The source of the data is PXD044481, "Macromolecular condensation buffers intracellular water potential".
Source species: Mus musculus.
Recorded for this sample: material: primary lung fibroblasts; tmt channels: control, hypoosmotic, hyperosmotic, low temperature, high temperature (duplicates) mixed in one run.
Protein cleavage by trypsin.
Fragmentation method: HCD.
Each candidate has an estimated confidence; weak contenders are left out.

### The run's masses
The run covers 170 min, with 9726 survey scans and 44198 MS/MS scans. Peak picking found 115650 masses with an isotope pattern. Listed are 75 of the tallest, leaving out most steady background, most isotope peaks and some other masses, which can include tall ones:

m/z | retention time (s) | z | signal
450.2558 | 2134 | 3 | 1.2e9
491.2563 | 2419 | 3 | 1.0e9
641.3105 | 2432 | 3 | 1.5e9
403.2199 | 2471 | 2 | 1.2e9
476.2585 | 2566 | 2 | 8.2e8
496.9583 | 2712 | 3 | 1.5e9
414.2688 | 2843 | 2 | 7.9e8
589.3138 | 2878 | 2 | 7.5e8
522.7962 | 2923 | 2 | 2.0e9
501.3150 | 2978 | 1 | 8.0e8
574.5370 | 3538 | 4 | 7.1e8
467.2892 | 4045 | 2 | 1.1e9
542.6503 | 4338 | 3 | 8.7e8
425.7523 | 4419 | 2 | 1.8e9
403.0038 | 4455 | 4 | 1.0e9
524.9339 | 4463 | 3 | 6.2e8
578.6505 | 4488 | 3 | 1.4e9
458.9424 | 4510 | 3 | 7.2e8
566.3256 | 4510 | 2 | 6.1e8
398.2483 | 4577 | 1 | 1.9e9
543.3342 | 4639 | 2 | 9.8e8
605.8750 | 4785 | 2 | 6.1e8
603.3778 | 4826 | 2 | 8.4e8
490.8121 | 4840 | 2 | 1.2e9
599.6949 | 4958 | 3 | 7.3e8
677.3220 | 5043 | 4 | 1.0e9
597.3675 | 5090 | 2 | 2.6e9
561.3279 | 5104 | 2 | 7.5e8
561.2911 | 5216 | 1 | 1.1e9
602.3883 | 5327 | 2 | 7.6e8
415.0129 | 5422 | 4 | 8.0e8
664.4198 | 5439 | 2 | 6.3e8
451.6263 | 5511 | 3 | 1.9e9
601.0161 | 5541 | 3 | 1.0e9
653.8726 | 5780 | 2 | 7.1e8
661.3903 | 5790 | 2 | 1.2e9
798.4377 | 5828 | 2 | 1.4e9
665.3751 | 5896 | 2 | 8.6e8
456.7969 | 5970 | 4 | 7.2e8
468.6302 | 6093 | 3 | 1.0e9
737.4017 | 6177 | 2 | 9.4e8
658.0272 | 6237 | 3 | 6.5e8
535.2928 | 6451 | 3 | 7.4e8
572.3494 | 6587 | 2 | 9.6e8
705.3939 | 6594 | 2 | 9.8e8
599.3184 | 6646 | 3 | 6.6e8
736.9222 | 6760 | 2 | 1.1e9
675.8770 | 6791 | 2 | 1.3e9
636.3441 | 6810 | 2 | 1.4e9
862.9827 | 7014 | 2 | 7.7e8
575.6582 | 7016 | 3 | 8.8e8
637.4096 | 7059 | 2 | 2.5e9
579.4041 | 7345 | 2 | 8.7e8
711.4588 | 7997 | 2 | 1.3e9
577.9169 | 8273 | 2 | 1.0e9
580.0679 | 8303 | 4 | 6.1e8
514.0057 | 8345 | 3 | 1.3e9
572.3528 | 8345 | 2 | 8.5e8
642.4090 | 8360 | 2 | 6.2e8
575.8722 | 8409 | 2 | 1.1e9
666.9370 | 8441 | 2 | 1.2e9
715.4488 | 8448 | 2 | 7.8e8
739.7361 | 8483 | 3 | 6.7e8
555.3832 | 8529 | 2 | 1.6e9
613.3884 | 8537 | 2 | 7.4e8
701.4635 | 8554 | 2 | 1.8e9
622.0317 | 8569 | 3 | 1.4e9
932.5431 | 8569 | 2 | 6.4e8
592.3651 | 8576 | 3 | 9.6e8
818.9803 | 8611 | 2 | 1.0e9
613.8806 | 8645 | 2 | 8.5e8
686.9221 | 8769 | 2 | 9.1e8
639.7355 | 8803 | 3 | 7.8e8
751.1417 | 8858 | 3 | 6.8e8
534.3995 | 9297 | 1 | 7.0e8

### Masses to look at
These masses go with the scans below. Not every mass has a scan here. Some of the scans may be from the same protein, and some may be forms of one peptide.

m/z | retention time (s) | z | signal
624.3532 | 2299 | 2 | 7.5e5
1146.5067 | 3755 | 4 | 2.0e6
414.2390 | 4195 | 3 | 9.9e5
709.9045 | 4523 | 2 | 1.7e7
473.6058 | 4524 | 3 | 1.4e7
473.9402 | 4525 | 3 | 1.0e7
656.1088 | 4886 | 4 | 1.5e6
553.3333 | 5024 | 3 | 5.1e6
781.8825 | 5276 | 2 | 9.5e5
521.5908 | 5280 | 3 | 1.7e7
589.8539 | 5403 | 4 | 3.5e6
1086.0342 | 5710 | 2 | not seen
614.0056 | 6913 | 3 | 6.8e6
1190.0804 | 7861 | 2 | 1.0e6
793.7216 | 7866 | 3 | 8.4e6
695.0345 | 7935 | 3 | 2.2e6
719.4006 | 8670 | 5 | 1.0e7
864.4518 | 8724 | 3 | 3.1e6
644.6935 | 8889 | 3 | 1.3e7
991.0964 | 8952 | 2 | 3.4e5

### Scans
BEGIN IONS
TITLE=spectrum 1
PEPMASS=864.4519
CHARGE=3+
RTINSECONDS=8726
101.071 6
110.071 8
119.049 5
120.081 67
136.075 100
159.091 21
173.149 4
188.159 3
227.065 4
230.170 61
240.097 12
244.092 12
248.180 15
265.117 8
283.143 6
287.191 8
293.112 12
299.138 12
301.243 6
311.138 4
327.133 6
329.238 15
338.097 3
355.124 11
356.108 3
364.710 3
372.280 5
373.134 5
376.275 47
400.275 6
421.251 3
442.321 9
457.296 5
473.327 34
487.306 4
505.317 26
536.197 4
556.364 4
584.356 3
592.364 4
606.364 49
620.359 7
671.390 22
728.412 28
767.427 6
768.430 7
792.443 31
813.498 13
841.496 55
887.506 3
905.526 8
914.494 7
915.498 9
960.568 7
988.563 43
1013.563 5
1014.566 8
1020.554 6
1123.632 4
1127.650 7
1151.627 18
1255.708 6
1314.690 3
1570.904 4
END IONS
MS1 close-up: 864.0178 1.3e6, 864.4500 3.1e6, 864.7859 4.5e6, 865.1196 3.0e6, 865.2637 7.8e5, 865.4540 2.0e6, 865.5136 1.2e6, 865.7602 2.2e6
Labelled peaks: 376.275 is y1 | 505.317 is y2 | 606.364 is y3 | 792.443 is y4 | 905.526 is y5 | 1020.554 is y6 | 329.238 is b1 | 442.321 is b2 | 556.364 is b3 | 671.390 is b4 | 728.412 is b5 | 841.496 is b6 | 988.563 is b7 | 1151.627 is b8 | 1314.690 is b9 | 487.306 is y2-H2O | 301.243 is a1 | 813.498 is a6 | 960.568 is a7 | 1123.632 is a8 | 244.092 is int(QD) | 265.117 is int(YE-CO) | 283.143 is int(FY-CO) | 293.112 is int(YE) | 299.138 is int(YY-CO) | 311.138 is int(FY) | 327.133 is int(YY) | 355.124 is int(EQD-H2O) | 373.134 is int(EQD) | 536.197 is int(YEQD) | 101.071 is Q immonium | 120.081 is F immonium | 136.075 is Y immonium | 159.091 is W immonium | 230.170 is cleaved tag
Match: (+229.16)-VINDGLFYYEQDLWTEK(+229.16) (prob. 0.99)
Source protein: La-related protein 1 (Larp1, Q6ZQ58)
Apparently also in the isolation window: (+229.16)-GIGYFFVLQPK(+229.16)/2 at m/z 864.02, with 400.275 is b2 | 457.296 is b3 | 473.327 is y2 | 620.359 is b4 | 767.427 is b5 | 914.494 is b6 | 1013.563 is b7

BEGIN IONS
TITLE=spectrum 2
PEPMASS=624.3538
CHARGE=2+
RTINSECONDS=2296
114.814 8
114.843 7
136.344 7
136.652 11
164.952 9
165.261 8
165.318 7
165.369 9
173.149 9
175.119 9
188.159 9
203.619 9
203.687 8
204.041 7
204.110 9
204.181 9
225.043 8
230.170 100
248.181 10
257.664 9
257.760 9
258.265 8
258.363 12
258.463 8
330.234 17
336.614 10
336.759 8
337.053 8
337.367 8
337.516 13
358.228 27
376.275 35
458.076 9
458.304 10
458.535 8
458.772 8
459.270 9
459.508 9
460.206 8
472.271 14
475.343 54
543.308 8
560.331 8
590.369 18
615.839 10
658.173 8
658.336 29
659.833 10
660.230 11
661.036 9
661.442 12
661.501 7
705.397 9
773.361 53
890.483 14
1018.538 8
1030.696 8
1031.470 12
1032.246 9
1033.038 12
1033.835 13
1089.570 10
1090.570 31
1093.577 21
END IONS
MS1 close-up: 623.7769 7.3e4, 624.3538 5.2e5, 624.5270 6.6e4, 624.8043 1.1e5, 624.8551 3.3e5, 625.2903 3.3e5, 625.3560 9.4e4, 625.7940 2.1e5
Labelled peaks: 376.275 is y1 | 475.343 is y2 | 590.369 is y3 | 705.397 is y4 | 890.483 is y6 | 358.228 is b1 | 472.271 is b2 | 543.308 is b3 | 658.336 is b4 | 773.361 is b5 | 330.234 is a1 | 615.839 is parent-NH3(2+) | 230.170 is cleaved tag
Match: (+229.16)-QNADDVK(+229.16) (prob. 0.99)
Source protein: Laminin subunit beta-1 (Lamb1, P02469)

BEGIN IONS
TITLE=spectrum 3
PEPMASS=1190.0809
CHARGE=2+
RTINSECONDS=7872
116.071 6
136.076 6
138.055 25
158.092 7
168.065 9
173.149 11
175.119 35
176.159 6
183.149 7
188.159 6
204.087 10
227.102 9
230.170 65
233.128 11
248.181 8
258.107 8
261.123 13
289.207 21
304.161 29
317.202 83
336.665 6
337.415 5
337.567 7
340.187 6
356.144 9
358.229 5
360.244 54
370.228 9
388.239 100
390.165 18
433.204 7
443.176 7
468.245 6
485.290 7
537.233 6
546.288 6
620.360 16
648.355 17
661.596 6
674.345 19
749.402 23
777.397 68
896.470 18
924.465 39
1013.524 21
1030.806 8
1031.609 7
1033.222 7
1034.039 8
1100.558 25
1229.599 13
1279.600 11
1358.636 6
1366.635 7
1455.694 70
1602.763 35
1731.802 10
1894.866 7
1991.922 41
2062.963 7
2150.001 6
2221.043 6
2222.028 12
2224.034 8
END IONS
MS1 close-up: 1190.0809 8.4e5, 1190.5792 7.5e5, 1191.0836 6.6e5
Labelled peaks: 175.119 is y1 | 304.161 is y2 | 433.204 is y3 | 546.288 is y4 | 674.345 is y5 | 1013.524 is y8 | 1100.558 is y9 | 1229.599 is y10 | 1358.636 is y11 | 1455.694 is y12 | 1602.763 is y13 | 1731.802 is y14 | 1894.866 is y15 | 1991.922 is y16 | 2062.963 is y17 | 317.202 is b1 | 388.239 is b2 | 485.290 is b3 | 648.355 is b4 | 777.397 is b5 | 924.465 is b6 | 1279.600 is b9 | 1366.635 is b10 | 158.092 is y1-NH3 | 370.228 is b2-H2O | 289.207 is a1 | 360.244 is a2 | 620.360 is a4 | 749.402 is a5 | 896.470 is a6 | 227.102 is int(PE) | 233.128 is int(PY-CO) | 258.107 is int(EQ) | 261.123 is int(PY) | 340.187 is int(PIE) | 356.144 is int(PEE) | 390.165 is int(PYE) | 443.176 is int(PEES) | 468.245 is int(PIEQ) | 537.233 is int(PYEF) | 136.076 is Y immonium | 230.170 is cleaved tag
Match: (+229.16)-SAPYEFPEESPIEQLEER (prob. 0.99)
Source protein: AMP deaminase 2 (Ampd2, Q9DBT5)

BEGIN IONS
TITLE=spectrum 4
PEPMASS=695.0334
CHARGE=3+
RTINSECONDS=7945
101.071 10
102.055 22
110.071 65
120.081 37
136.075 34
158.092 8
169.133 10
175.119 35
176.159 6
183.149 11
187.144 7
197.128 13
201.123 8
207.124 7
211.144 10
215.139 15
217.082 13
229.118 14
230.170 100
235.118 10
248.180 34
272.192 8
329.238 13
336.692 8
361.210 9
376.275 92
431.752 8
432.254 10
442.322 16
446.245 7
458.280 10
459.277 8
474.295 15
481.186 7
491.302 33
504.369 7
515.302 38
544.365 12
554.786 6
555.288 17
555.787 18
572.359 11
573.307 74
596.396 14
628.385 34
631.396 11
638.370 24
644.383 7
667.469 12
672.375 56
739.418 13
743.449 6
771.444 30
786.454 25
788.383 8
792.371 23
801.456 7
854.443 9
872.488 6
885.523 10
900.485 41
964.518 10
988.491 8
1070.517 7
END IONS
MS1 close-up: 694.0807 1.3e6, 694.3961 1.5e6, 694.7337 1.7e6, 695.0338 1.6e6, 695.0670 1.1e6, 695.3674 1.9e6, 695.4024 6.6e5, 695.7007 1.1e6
Labelled peaks: 175.119 is y1 | 361.210 is b1 | 474.295 is b2 | 158.092 is y1-NH3 | 102.055 is E immonium | 110.071 is H immonium | 230.170 is cleaved tag
Match: (+229.16)-MIPC(+57.02)EHEDLLNITLR (prob. 0.60)
Source protein: Kinesin-associated protein 3 (Kifap3, P70188), if the peptide is right

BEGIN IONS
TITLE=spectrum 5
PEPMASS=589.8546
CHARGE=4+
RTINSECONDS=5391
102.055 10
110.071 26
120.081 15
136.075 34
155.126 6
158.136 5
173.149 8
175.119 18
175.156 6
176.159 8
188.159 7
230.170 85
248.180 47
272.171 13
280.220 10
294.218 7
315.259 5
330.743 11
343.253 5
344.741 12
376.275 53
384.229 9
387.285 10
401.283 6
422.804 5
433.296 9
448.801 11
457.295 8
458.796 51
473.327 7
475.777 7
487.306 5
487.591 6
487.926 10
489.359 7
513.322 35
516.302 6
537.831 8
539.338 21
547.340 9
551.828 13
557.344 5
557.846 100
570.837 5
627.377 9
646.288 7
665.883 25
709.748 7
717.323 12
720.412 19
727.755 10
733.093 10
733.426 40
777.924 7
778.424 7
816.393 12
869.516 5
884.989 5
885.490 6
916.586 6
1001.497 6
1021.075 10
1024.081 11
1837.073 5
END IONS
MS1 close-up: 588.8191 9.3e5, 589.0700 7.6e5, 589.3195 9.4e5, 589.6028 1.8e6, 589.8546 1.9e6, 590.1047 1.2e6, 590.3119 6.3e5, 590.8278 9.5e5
Labelled peaks: 376.275 is y1 | 539.338 is y2 | 448.801 is y3(2+) | 513.322 is y4(2+) | 570.837 is y5(2+) | 627.377 is y6(2+) | 720.412 is y8(2+) | 777.924 is y9(2+) | 884.989 is y11(2+) | 294.218 is b1(2+) | 344.741 is b2(2+) | 401.283 is b3(2+) | 916.586 is b4 | 458.796 is b4(2+) | 487.306 is b5(2+) | 551.828 is b6(2+) | 665.883 is b8(2+) | 102.055 is E immonium | 136.075 is Y immonium | 230.170 is cleaved tag | 778.424 is y9(2+)+i | 885.490 is y11(2+)+i
Match: (+229.16)-K(+229.16)TLDGELDEK(+229.16)YK(+229.16) as its M+1 isotope (prob. 0.99)
Source protein: Laminin subunit beta-1 (Lamb1, P02469)

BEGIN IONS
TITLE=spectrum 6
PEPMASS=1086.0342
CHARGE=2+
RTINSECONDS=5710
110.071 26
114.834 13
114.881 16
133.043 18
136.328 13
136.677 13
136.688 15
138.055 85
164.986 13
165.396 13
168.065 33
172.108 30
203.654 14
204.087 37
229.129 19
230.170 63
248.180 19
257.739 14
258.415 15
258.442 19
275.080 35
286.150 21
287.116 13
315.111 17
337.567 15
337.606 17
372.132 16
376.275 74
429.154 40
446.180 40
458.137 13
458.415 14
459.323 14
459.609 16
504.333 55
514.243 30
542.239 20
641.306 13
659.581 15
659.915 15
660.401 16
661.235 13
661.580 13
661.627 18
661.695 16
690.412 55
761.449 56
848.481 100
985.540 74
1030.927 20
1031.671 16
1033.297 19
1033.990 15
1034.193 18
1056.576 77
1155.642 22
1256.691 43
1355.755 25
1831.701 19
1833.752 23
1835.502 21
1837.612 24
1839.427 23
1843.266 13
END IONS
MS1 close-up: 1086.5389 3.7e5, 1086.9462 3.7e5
Labelled peaks: 376.275 is y1 | 504.333 is y2 | 690.412 is y3 | 761.449 is y4 | 848.481 is y5 | 985.540 is y6 | 1056.576 is y7 | 1155.642 is y8 | 1256.691 is y9 | 1355.755 is y10 | 275.080 is b3 | 372.132 is b4 | 429.154 is b5 | 133.043 is a1 | 315.111 is int(PGC(+57.02)) | 542.239 is int(PGC(+57.02)GGL) | 110.071 is H immonium | 230.170 is cleaved tag
Match: C(+57.02)GGPGC(+57.02)GGLVTVAHSAWQK(+229.16) (prob. 0.99)
Source protein: Laminin subunit beta-1 (Lamb1, P02469)

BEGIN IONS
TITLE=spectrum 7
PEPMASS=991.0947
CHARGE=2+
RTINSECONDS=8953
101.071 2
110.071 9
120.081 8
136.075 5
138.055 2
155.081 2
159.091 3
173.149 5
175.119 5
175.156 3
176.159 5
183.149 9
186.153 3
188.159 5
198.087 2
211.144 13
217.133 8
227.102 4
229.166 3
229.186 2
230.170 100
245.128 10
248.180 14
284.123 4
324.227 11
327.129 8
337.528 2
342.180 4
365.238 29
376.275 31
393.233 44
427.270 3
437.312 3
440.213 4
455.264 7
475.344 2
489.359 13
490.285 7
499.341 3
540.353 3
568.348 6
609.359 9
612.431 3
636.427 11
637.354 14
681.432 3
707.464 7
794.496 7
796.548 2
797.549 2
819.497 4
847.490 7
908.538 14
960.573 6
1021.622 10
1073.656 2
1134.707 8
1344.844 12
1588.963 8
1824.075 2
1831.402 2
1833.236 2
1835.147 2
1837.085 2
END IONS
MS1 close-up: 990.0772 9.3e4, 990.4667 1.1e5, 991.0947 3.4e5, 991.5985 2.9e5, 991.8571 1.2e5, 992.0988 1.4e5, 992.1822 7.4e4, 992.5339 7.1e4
Labelled peaks: 376.275 is y1 | 489.359 is y2 | 636.427 is y3 | 707.464 is y4 | 794.496 is y5 | 908.538 is y6 | 1021.622 is y7 | 1134.707 is y8 | 1344.844 is y10 | 1588.963 is y12 | 393.233 is b1 | 490.285 is b2 | 637.354 is b3 | 847.490 is b5 | 960.573 is b6 | 1073.656 is b7 | 365.238 is a1 | 609.359 is a3 | 819.497 is a5 | 183.149 is int(PI-CO) | 211.144 is int(PI) | 217.133 is int(PF-CO) | 245.128 is int(PF) | 324.227 is int(PIL) | 342.180 is int(PFP) | 437.312 is int(PILI) | 455.264 is int(PFPI) | 568.348 is int(PFPIL) | 681.432 is int(PFPILI) | 120.081 is F immonium | 136.075 is Y immonium | 230.170 is cleaved tag
Match: (+229.16)-YPFPILINSAFLK(+229.16) (prob. 0.99)
Source protein: Integrator complex subunit 7 (Ints7, Q7TQK1)

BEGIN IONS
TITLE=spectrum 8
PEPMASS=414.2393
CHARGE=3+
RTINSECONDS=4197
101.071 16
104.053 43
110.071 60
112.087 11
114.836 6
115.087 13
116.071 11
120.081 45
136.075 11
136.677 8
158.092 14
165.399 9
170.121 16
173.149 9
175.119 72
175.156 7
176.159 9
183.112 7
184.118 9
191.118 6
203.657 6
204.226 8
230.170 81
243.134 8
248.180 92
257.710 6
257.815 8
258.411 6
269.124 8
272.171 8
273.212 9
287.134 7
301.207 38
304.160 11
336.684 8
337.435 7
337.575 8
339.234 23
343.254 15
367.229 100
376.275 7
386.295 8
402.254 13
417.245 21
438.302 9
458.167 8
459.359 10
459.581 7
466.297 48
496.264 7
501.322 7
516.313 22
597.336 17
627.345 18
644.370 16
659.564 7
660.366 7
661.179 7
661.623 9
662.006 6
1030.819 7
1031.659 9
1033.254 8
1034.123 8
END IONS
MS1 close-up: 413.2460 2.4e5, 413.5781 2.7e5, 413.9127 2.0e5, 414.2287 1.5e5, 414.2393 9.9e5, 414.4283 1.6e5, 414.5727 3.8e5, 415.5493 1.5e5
Labelled peaks: 175.119 is y1 | 304.160 is y2 | 417.245 is y3 | 516.313 is y4 | 644.370 is y5 | 367.229 is b1 | 184.118 is b1(2+) | 466.297 is b2 | 597.336 is b3 | 158.092 is y1-NH3 | 287.134 is y2-NH3 | 627.345 is y5-NH3 | 339.234 is a1 | 438.302 is a2 | 243.134 is int(LE) | 101.071 is Q immonium | 104.053 is M immonium | 110.071 is H immonium | 112.087 is R-NH3 immonium | 230.170 is cleaved tag
Match: (+229.16)-HVMQVLER (prob. 0.99)
Source protein: Required for meiotic nuclear division protein 1 homolog (Rmnd1, Q8CI78)

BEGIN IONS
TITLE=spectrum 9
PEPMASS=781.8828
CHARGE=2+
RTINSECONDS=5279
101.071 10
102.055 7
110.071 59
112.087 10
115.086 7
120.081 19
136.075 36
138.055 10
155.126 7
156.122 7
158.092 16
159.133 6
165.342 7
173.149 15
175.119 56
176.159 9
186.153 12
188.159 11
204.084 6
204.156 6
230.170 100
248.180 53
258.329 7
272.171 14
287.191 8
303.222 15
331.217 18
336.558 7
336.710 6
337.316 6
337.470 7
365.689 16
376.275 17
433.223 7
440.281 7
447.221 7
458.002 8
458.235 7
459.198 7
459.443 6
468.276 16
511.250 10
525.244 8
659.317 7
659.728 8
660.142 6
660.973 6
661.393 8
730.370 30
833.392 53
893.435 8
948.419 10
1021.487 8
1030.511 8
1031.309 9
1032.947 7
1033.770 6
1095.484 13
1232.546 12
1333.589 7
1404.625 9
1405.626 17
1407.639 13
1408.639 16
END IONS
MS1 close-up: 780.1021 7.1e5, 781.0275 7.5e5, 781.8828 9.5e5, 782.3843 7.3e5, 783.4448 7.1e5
Labelled peaks: 175.119 is y1 | 833.392 is y6 | 948.419 is y7 | 1095.484 is y8 | 1232.546 is y9 | 331.217 is b1 | 468.276 is b2 | 730.370 is b4 | 893.435 is b5 | 447.221 is b5(2+) | 1021.487 is b6 | 511.250 is b6(2+) | 158.092 is y1-NH3 | 525.244 is y4-NH3 | 303.222 is a1 | 440.281 is a2 | 101.071 is Q immonium | 110.071 is H immonium | 112.087 is R-NH3 immonium | 120.081 is F immonium | 136.075 is Y immonium | 230.170 is cleaved tag
Match: (+229.16)-THFDYQFGYR (prob. 0.99)
Source protein: La-related protein 1 (Larp1, Q6ZQ58)

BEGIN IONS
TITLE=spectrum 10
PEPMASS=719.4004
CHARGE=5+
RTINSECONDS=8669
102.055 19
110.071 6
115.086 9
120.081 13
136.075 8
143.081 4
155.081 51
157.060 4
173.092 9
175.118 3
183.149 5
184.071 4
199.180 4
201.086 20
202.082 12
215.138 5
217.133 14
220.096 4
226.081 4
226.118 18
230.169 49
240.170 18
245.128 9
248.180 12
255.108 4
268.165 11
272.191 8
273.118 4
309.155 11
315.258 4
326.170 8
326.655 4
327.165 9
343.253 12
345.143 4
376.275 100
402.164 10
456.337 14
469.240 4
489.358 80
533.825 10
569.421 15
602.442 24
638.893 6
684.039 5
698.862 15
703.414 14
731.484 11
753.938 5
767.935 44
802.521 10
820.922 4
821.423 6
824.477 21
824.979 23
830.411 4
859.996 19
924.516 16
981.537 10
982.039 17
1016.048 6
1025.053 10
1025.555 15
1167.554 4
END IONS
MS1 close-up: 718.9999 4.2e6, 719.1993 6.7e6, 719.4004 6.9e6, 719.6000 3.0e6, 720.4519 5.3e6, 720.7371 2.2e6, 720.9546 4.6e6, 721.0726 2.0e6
Labelled peaks: 376.275 is y1 | 489.358 is y2 | 602.442 is y3 | 731.484 is y4 | 802.521 is y5 | 343.253 is b1 | 456.337 is b2 | 569.421 is b3 | 533.825 is b7(2+) | 638.893 is b9(2+) | 703.414 is b10(2+) | 767.935 is b11(2+) | 824.477 is b12(2+) | 859.996 is b13(2+) | 924.516 is b14(2+) | 981.537 is b15(2+) | 1025.053 is b16(2+) | 1016.048 is b16-H2O(2+) | 315.258 is a1 | 115.086 is int(AA-CO) | 143.081 is int(AA) | 155.081 is int(TA-H2O) | 173.092 is int(TA) | 184.071 is int(NS-H2O) | 201.086 is int(AE) | 202.082 is int(NS) | 226.118 is int(PQ) | 255.108 is int(ANS-H2O) | 273.118 is int(ANS) | 309.155 is int(PQT-H2O) | 326.170 is int(DPL) | 327.165 is int(PQT) | 469.240 is int(PQTAA) | 102.055 is E immonium | 230.169 is cleaved tag | 824.979 is b12(2+)+i | 982.039 is b15(2+)+i | 1025.555 is b16(2+)+i
Match: (+229.16)-LLIPERDPLEEIAENSPQTAANSAAELLK(+229.16) as its M+2 isotope (prob. 0.98)
Source protein: Tensin-3 (Tns3, Q5SSZ5)

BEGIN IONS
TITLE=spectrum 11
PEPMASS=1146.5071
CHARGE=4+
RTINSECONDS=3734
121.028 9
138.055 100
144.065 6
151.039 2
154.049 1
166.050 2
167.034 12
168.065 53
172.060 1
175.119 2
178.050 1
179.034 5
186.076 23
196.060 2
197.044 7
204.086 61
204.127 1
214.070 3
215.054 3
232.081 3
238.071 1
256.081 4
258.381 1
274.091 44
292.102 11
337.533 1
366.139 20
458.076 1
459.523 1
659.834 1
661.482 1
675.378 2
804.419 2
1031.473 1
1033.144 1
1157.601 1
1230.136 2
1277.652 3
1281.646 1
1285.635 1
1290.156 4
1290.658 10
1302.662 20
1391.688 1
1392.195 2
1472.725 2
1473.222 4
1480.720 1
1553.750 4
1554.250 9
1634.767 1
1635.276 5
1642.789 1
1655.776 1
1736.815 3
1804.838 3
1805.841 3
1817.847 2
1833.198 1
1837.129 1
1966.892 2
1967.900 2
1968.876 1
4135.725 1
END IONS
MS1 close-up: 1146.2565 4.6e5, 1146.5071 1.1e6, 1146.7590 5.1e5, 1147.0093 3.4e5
Labelled peaks: nothing assigned
Match: none found

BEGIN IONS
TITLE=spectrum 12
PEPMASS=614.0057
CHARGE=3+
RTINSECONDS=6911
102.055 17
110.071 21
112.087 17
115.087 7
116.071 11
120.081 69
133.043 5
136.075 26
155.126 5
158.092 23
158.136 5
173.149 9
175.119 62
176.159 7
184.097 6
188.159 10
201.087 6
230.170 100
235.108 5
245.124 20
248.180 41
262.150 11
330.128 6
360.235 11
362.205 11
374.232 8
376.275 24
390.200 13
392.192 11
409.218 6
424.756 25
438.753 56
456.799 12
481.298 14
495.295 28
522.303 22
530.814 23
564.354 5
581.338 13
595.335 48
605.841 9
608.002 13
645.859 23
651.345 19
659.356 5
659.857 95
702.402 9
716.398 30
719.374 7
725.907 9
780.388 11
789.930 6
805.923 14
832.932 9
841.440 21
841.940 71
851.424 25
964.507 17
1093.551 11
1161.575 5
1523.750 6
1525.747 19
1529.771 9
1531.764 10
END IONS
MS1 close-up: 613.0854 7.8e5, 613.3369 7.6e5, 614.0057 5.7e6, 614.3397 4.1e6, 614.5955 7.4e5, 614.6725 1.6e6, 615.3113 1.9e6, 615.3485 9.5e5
Labelled peaks: 175.119 is y1 | 262.150 is y2 | 409.218 is y3 | 522.303 is y4 | 651.345 is y5 | 780.388 is y6 | 851.424 is y7 | 964.507 is y8 | 1093.551 is y9 | 725.907 is y10(2+) | 390.200 is b1 | 374.232 is b2(2+) | 438.753 is b3(2+) | 495.295 is b4(2+) | 530.814 is b5(2+) | 595.335 is b6(2+) | 659.857 is b7(2+) | 716.398 is b8(2+) | 789.930 is b9(2+) | 158.092 is y1-NH3 | 245.124 is y2-NH3 | 392.192 is y3-NH3 | 362.205 is a1 | 608.002 is parent-H2O(3+) | 201.087 is int(AE) | 235.108 is int(FS) | 330.128 is int(AEE) | 102.055 is E immonium | 112.087 is R-NH3 immonium | 120.081 is F immonium | 133.043 is C(cam) immonium | 230.170 is cleaved tag
Match: (+229.16)-C(+57.02)K(+229.16)EIAEELFSR (prob. 0.99)
Source protein: AMP deaminase 2 (Ampd2, Q9DBT5)

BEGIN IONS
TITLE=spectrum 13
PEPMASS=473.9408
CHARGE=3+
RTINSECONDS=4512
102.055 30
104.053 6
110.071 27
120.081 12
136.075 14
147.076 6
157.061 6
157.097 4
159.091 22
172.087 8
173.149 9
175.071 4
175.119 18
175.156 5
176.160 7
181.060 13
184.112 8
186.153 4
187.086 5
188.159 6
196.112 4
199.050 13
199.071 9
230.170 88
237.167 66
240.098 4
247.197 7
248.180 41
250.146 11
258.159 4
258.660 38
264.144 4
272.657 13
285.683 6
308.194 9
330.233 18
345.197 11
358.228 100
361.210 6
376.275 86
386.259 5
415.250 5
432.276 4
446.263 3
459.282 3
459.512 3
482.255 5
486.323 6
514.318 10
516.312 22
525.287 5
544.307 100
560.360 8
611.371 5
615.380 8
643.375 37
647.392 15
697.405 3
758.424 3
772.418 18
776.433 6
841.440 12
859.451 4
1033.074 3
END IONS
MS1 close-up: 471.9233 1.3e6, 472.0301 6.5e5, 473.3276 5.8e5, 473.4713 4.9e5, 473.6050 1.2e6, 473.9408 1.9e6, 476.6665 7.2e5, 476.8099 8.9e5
Labelled peaks: 376.275 is y1 | 237.167 is y2(2+) | 560.360 is y3 | 647.392 is y4 | 776.433 is y5 | 358.228 is b1 | 544.307 is b2 | 643.375 is b3 | 772.418 is b4 | 859.451 is b5 | 758.424 is y5-H2O | 841.440 is b5-H2O | 330.233 is a1 | 516.312 is a2 | 615.380 is a3 | 147.076 is int(SS-CO) | 157.061 is int(SS-H2O) | 175.071 is int(SS) | 102.055 is E immonium | 159.091 is W immonium | 230.170 is cleaved tag
Match: (+229.16)-QWVESSPK(+229.16) as its M+1 isotope (prob. 0.99)
Source protein: Tensin-3 (Tns3, Q5SSZ5)

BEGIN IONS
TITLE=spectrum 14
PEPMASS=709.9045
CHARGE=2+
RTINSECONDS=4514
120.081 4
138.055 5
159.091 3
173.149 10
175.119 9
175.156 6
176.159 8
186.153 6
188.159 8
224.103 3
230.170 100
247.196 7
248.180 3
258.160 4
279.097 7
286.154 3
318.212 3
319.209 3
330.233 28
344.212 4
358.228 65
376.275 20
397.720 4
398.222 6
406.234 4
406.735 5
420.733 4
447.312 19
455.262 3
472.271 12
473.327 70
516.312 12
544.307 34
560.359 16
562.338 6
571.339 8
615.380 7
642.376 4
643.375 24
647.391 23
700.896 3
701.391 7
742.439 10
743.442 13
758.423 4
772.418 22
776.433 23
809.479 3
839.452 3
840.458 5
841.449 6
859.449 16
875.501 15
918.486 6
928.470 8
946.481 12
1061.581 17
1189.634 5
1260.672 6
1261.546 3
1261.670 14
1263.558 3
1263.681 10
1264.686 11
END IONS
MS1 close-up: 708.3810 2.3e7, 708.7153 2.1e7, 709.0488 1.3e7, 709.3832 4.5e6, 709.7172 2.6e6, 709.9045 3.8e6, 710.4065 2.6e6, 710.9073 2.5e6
Labelled peaks: 376.275 is y1 | 473.327 is y2 | 560.359 is y3 | 647.391 is y4 | 776.433 is y5 | 875.501 is y6 | 1061.581 is y7 | 358.228 is b1 | 544.307 is b2 | 643.375 is b3 | 772.418 is b4 | 859.449 is b5 | 946.481 is b6 | 758.423 is y5-H2O | 928.470 is b6-H2O | 330.233 is a1 | 516.312 is a2 | 615.380 is a3 | 918.486 is a6 | 700.896 is parent-H2O(2+) | 701.391 is parent-NH3(2+) | 258.160 is int(WV-CO) | 286.154 is int(WV) | 159.091 is W immonium | 230.170 is cleaved tag
Match: (+229.16)-QWVESSPK(+229.16) (prob. 0.99)
Source protein: Tensin-3 (Tns3, Q5SSZ5)

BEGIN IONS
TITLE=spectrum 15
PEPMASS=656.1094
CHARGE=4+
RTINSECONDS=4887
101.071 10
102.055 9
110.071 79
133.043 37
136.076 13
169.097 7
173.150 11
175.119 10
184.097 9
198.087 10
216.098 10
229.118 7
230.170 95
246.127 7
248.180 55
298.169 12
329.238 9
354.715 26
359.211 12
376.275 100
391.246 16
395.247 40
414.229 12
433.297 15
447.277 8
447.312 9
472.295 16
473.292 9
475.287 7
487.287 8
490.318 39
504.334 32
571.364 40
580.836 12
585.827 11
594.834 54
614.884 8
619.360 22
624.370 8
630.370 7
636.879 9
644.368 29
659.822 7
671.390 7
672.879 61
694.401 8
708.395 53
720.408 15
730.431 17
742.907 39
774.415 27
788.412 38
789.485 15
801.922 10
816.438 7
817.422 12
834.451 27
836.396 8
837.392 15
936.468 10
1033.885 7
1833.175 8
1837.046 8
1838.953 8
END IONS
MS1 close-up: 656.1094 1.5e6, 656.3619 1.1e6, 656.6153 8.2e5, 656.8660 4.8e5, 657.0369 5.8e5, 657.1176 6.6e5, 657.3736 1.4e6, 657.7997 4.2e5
Labelled peaks: 376.275 is y1 | 490.318 is y2 | 619.360 is y3 | 720.408 is y4 | 834.451 is y5 | 789.485 is b3 | 395.247 is b3(2+) | 487.287 is b5(2+) | 594.834 is b7(2+) | 644.368 is b8(2+) | 672.879 is b9(2+) | 708.395 is b10(2+) | 788.412 is b11(2+) | 473.292 is y2-NH3 | 816.438 is y5-H2O | 817.422 is y5-NH3 | 585.827 is b7-H2O(2+) | 198.087 is int(SQ-H2O) | 216.098 is int(SQ) | 101.071 is Q immonium | 102.055 is E immonium | 133.043 is C(cam) immonium | 230.170 is cleaved tag
Match: (+229.16)-SK(+229.16)DPSSQVGAC(+57.02)IVNTENK(+229.16) (prob. 0.99)
Source protein: Deoxycytidylate deaminase (Dctd, Q8K2D6)

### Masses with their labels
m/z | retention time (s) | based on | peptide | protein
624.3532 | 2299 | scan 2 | (+229.16)-QNADDVK(+229.16) | Lamb1
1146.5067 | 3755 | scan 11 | unassigned | -
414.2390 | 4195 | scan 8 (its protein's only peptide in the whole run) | (+229.16)-HVMQVLER | Rmnd1 (rests on one peptide)
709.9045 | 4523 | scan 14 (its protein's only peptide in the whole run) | (+229.16)-QWVESSPK(+229.16) | Tns3 (rests on one peptide)
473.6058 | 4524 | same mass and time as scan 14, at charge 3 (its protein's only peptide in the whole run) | (+229.16)-QWVESSPK(+229.16) | Tns3 (rests on one peptide)
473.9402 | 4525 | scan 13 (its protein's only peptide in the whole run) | (+229.16)-QWVESSPK(+229.16) as its M+1 isotope | Tns3 (rests on one peptide)
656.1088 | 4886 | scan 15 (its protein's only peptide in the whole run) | (+229.16)-SK(+229.16)DPSSQVGAC(+57.02)IVNTENK(+229.16) | Dctd (rests on one peptide)
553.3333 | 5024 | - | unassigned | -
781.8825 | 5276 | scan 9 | (+229.16)-THFDYQFGYR | Larp1
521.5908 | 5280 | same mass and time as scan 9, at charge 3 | (+229.16)-THFDYQFGYR | Larp1
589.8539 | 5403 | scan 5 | (+229.16)-K(+229.16)TLDGELDEK(+229.16)YK(+229.16) as its M+1 isotope | Lamb1
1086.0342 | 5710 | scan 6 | C(+57.02)GGPGC(+57.02)GGLVTVAHSAWQK(+229.16) | Lamb1
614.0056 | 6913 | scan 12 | (+229.16)-C(+57.02)K(+229.16)EIAEELFSR | Ampd2
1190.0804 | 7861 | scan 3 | (+229.16)-SAPYEFPEESPIEQLEER | Ampd2
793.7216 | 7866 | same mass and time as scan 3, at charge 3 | (+229.16)-SAPYEFPEESPIEQLEER | Ampd2
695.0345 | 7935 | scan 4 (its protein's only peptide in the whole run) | (+229.16)-MIPC(+57.02)EHEDLLNITLR (uncertain) | Kifap3, if the peptide is right (rests on one peptide)
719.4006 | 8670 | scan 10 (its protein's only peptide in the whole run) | (+229.16)-LLIPERDPLEEIAENSPQTAANSAAELLK(+229.16) as its M+2 isotope | Tns3 (rests on one peptide)
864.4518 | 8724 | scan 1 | (+229.16)-VINDGLFYYEQDLWTEK(+229.16) | Larp1
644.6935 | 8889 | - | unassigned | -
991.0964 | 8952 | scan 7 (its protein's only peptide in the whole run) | (+229.16)-YPFPILINSAFLK(+229.16) | Ints7 (rests on one peptide)

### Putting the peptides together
- Scans 1 and 9: 2 peptides of La-related protein 1 (Larp1, Q6ZQ58). These scans cover residues 332-341 and 655-671 of its 1072 residues.
- Scans 2, 5 and 6: 3 peptides of Laminin subunit beta-1 (Lamb1, P02469). These scans cover residues 1425-1443 and 1681-1699 of its 1786 residues.
- Scans 3 and 12: 2 peptides of AMP deaminase 2 (Ampd2, Q9DBT5). These scans cover residues 68-78 and 87-104 of its 824 residues.
- Scans 10, 13 and 14: 2 peptides of Tensin-3 (Tns3, Q5SSZ5). These scans cover residues 941-948 and 1273-1301 of its 1440 residues.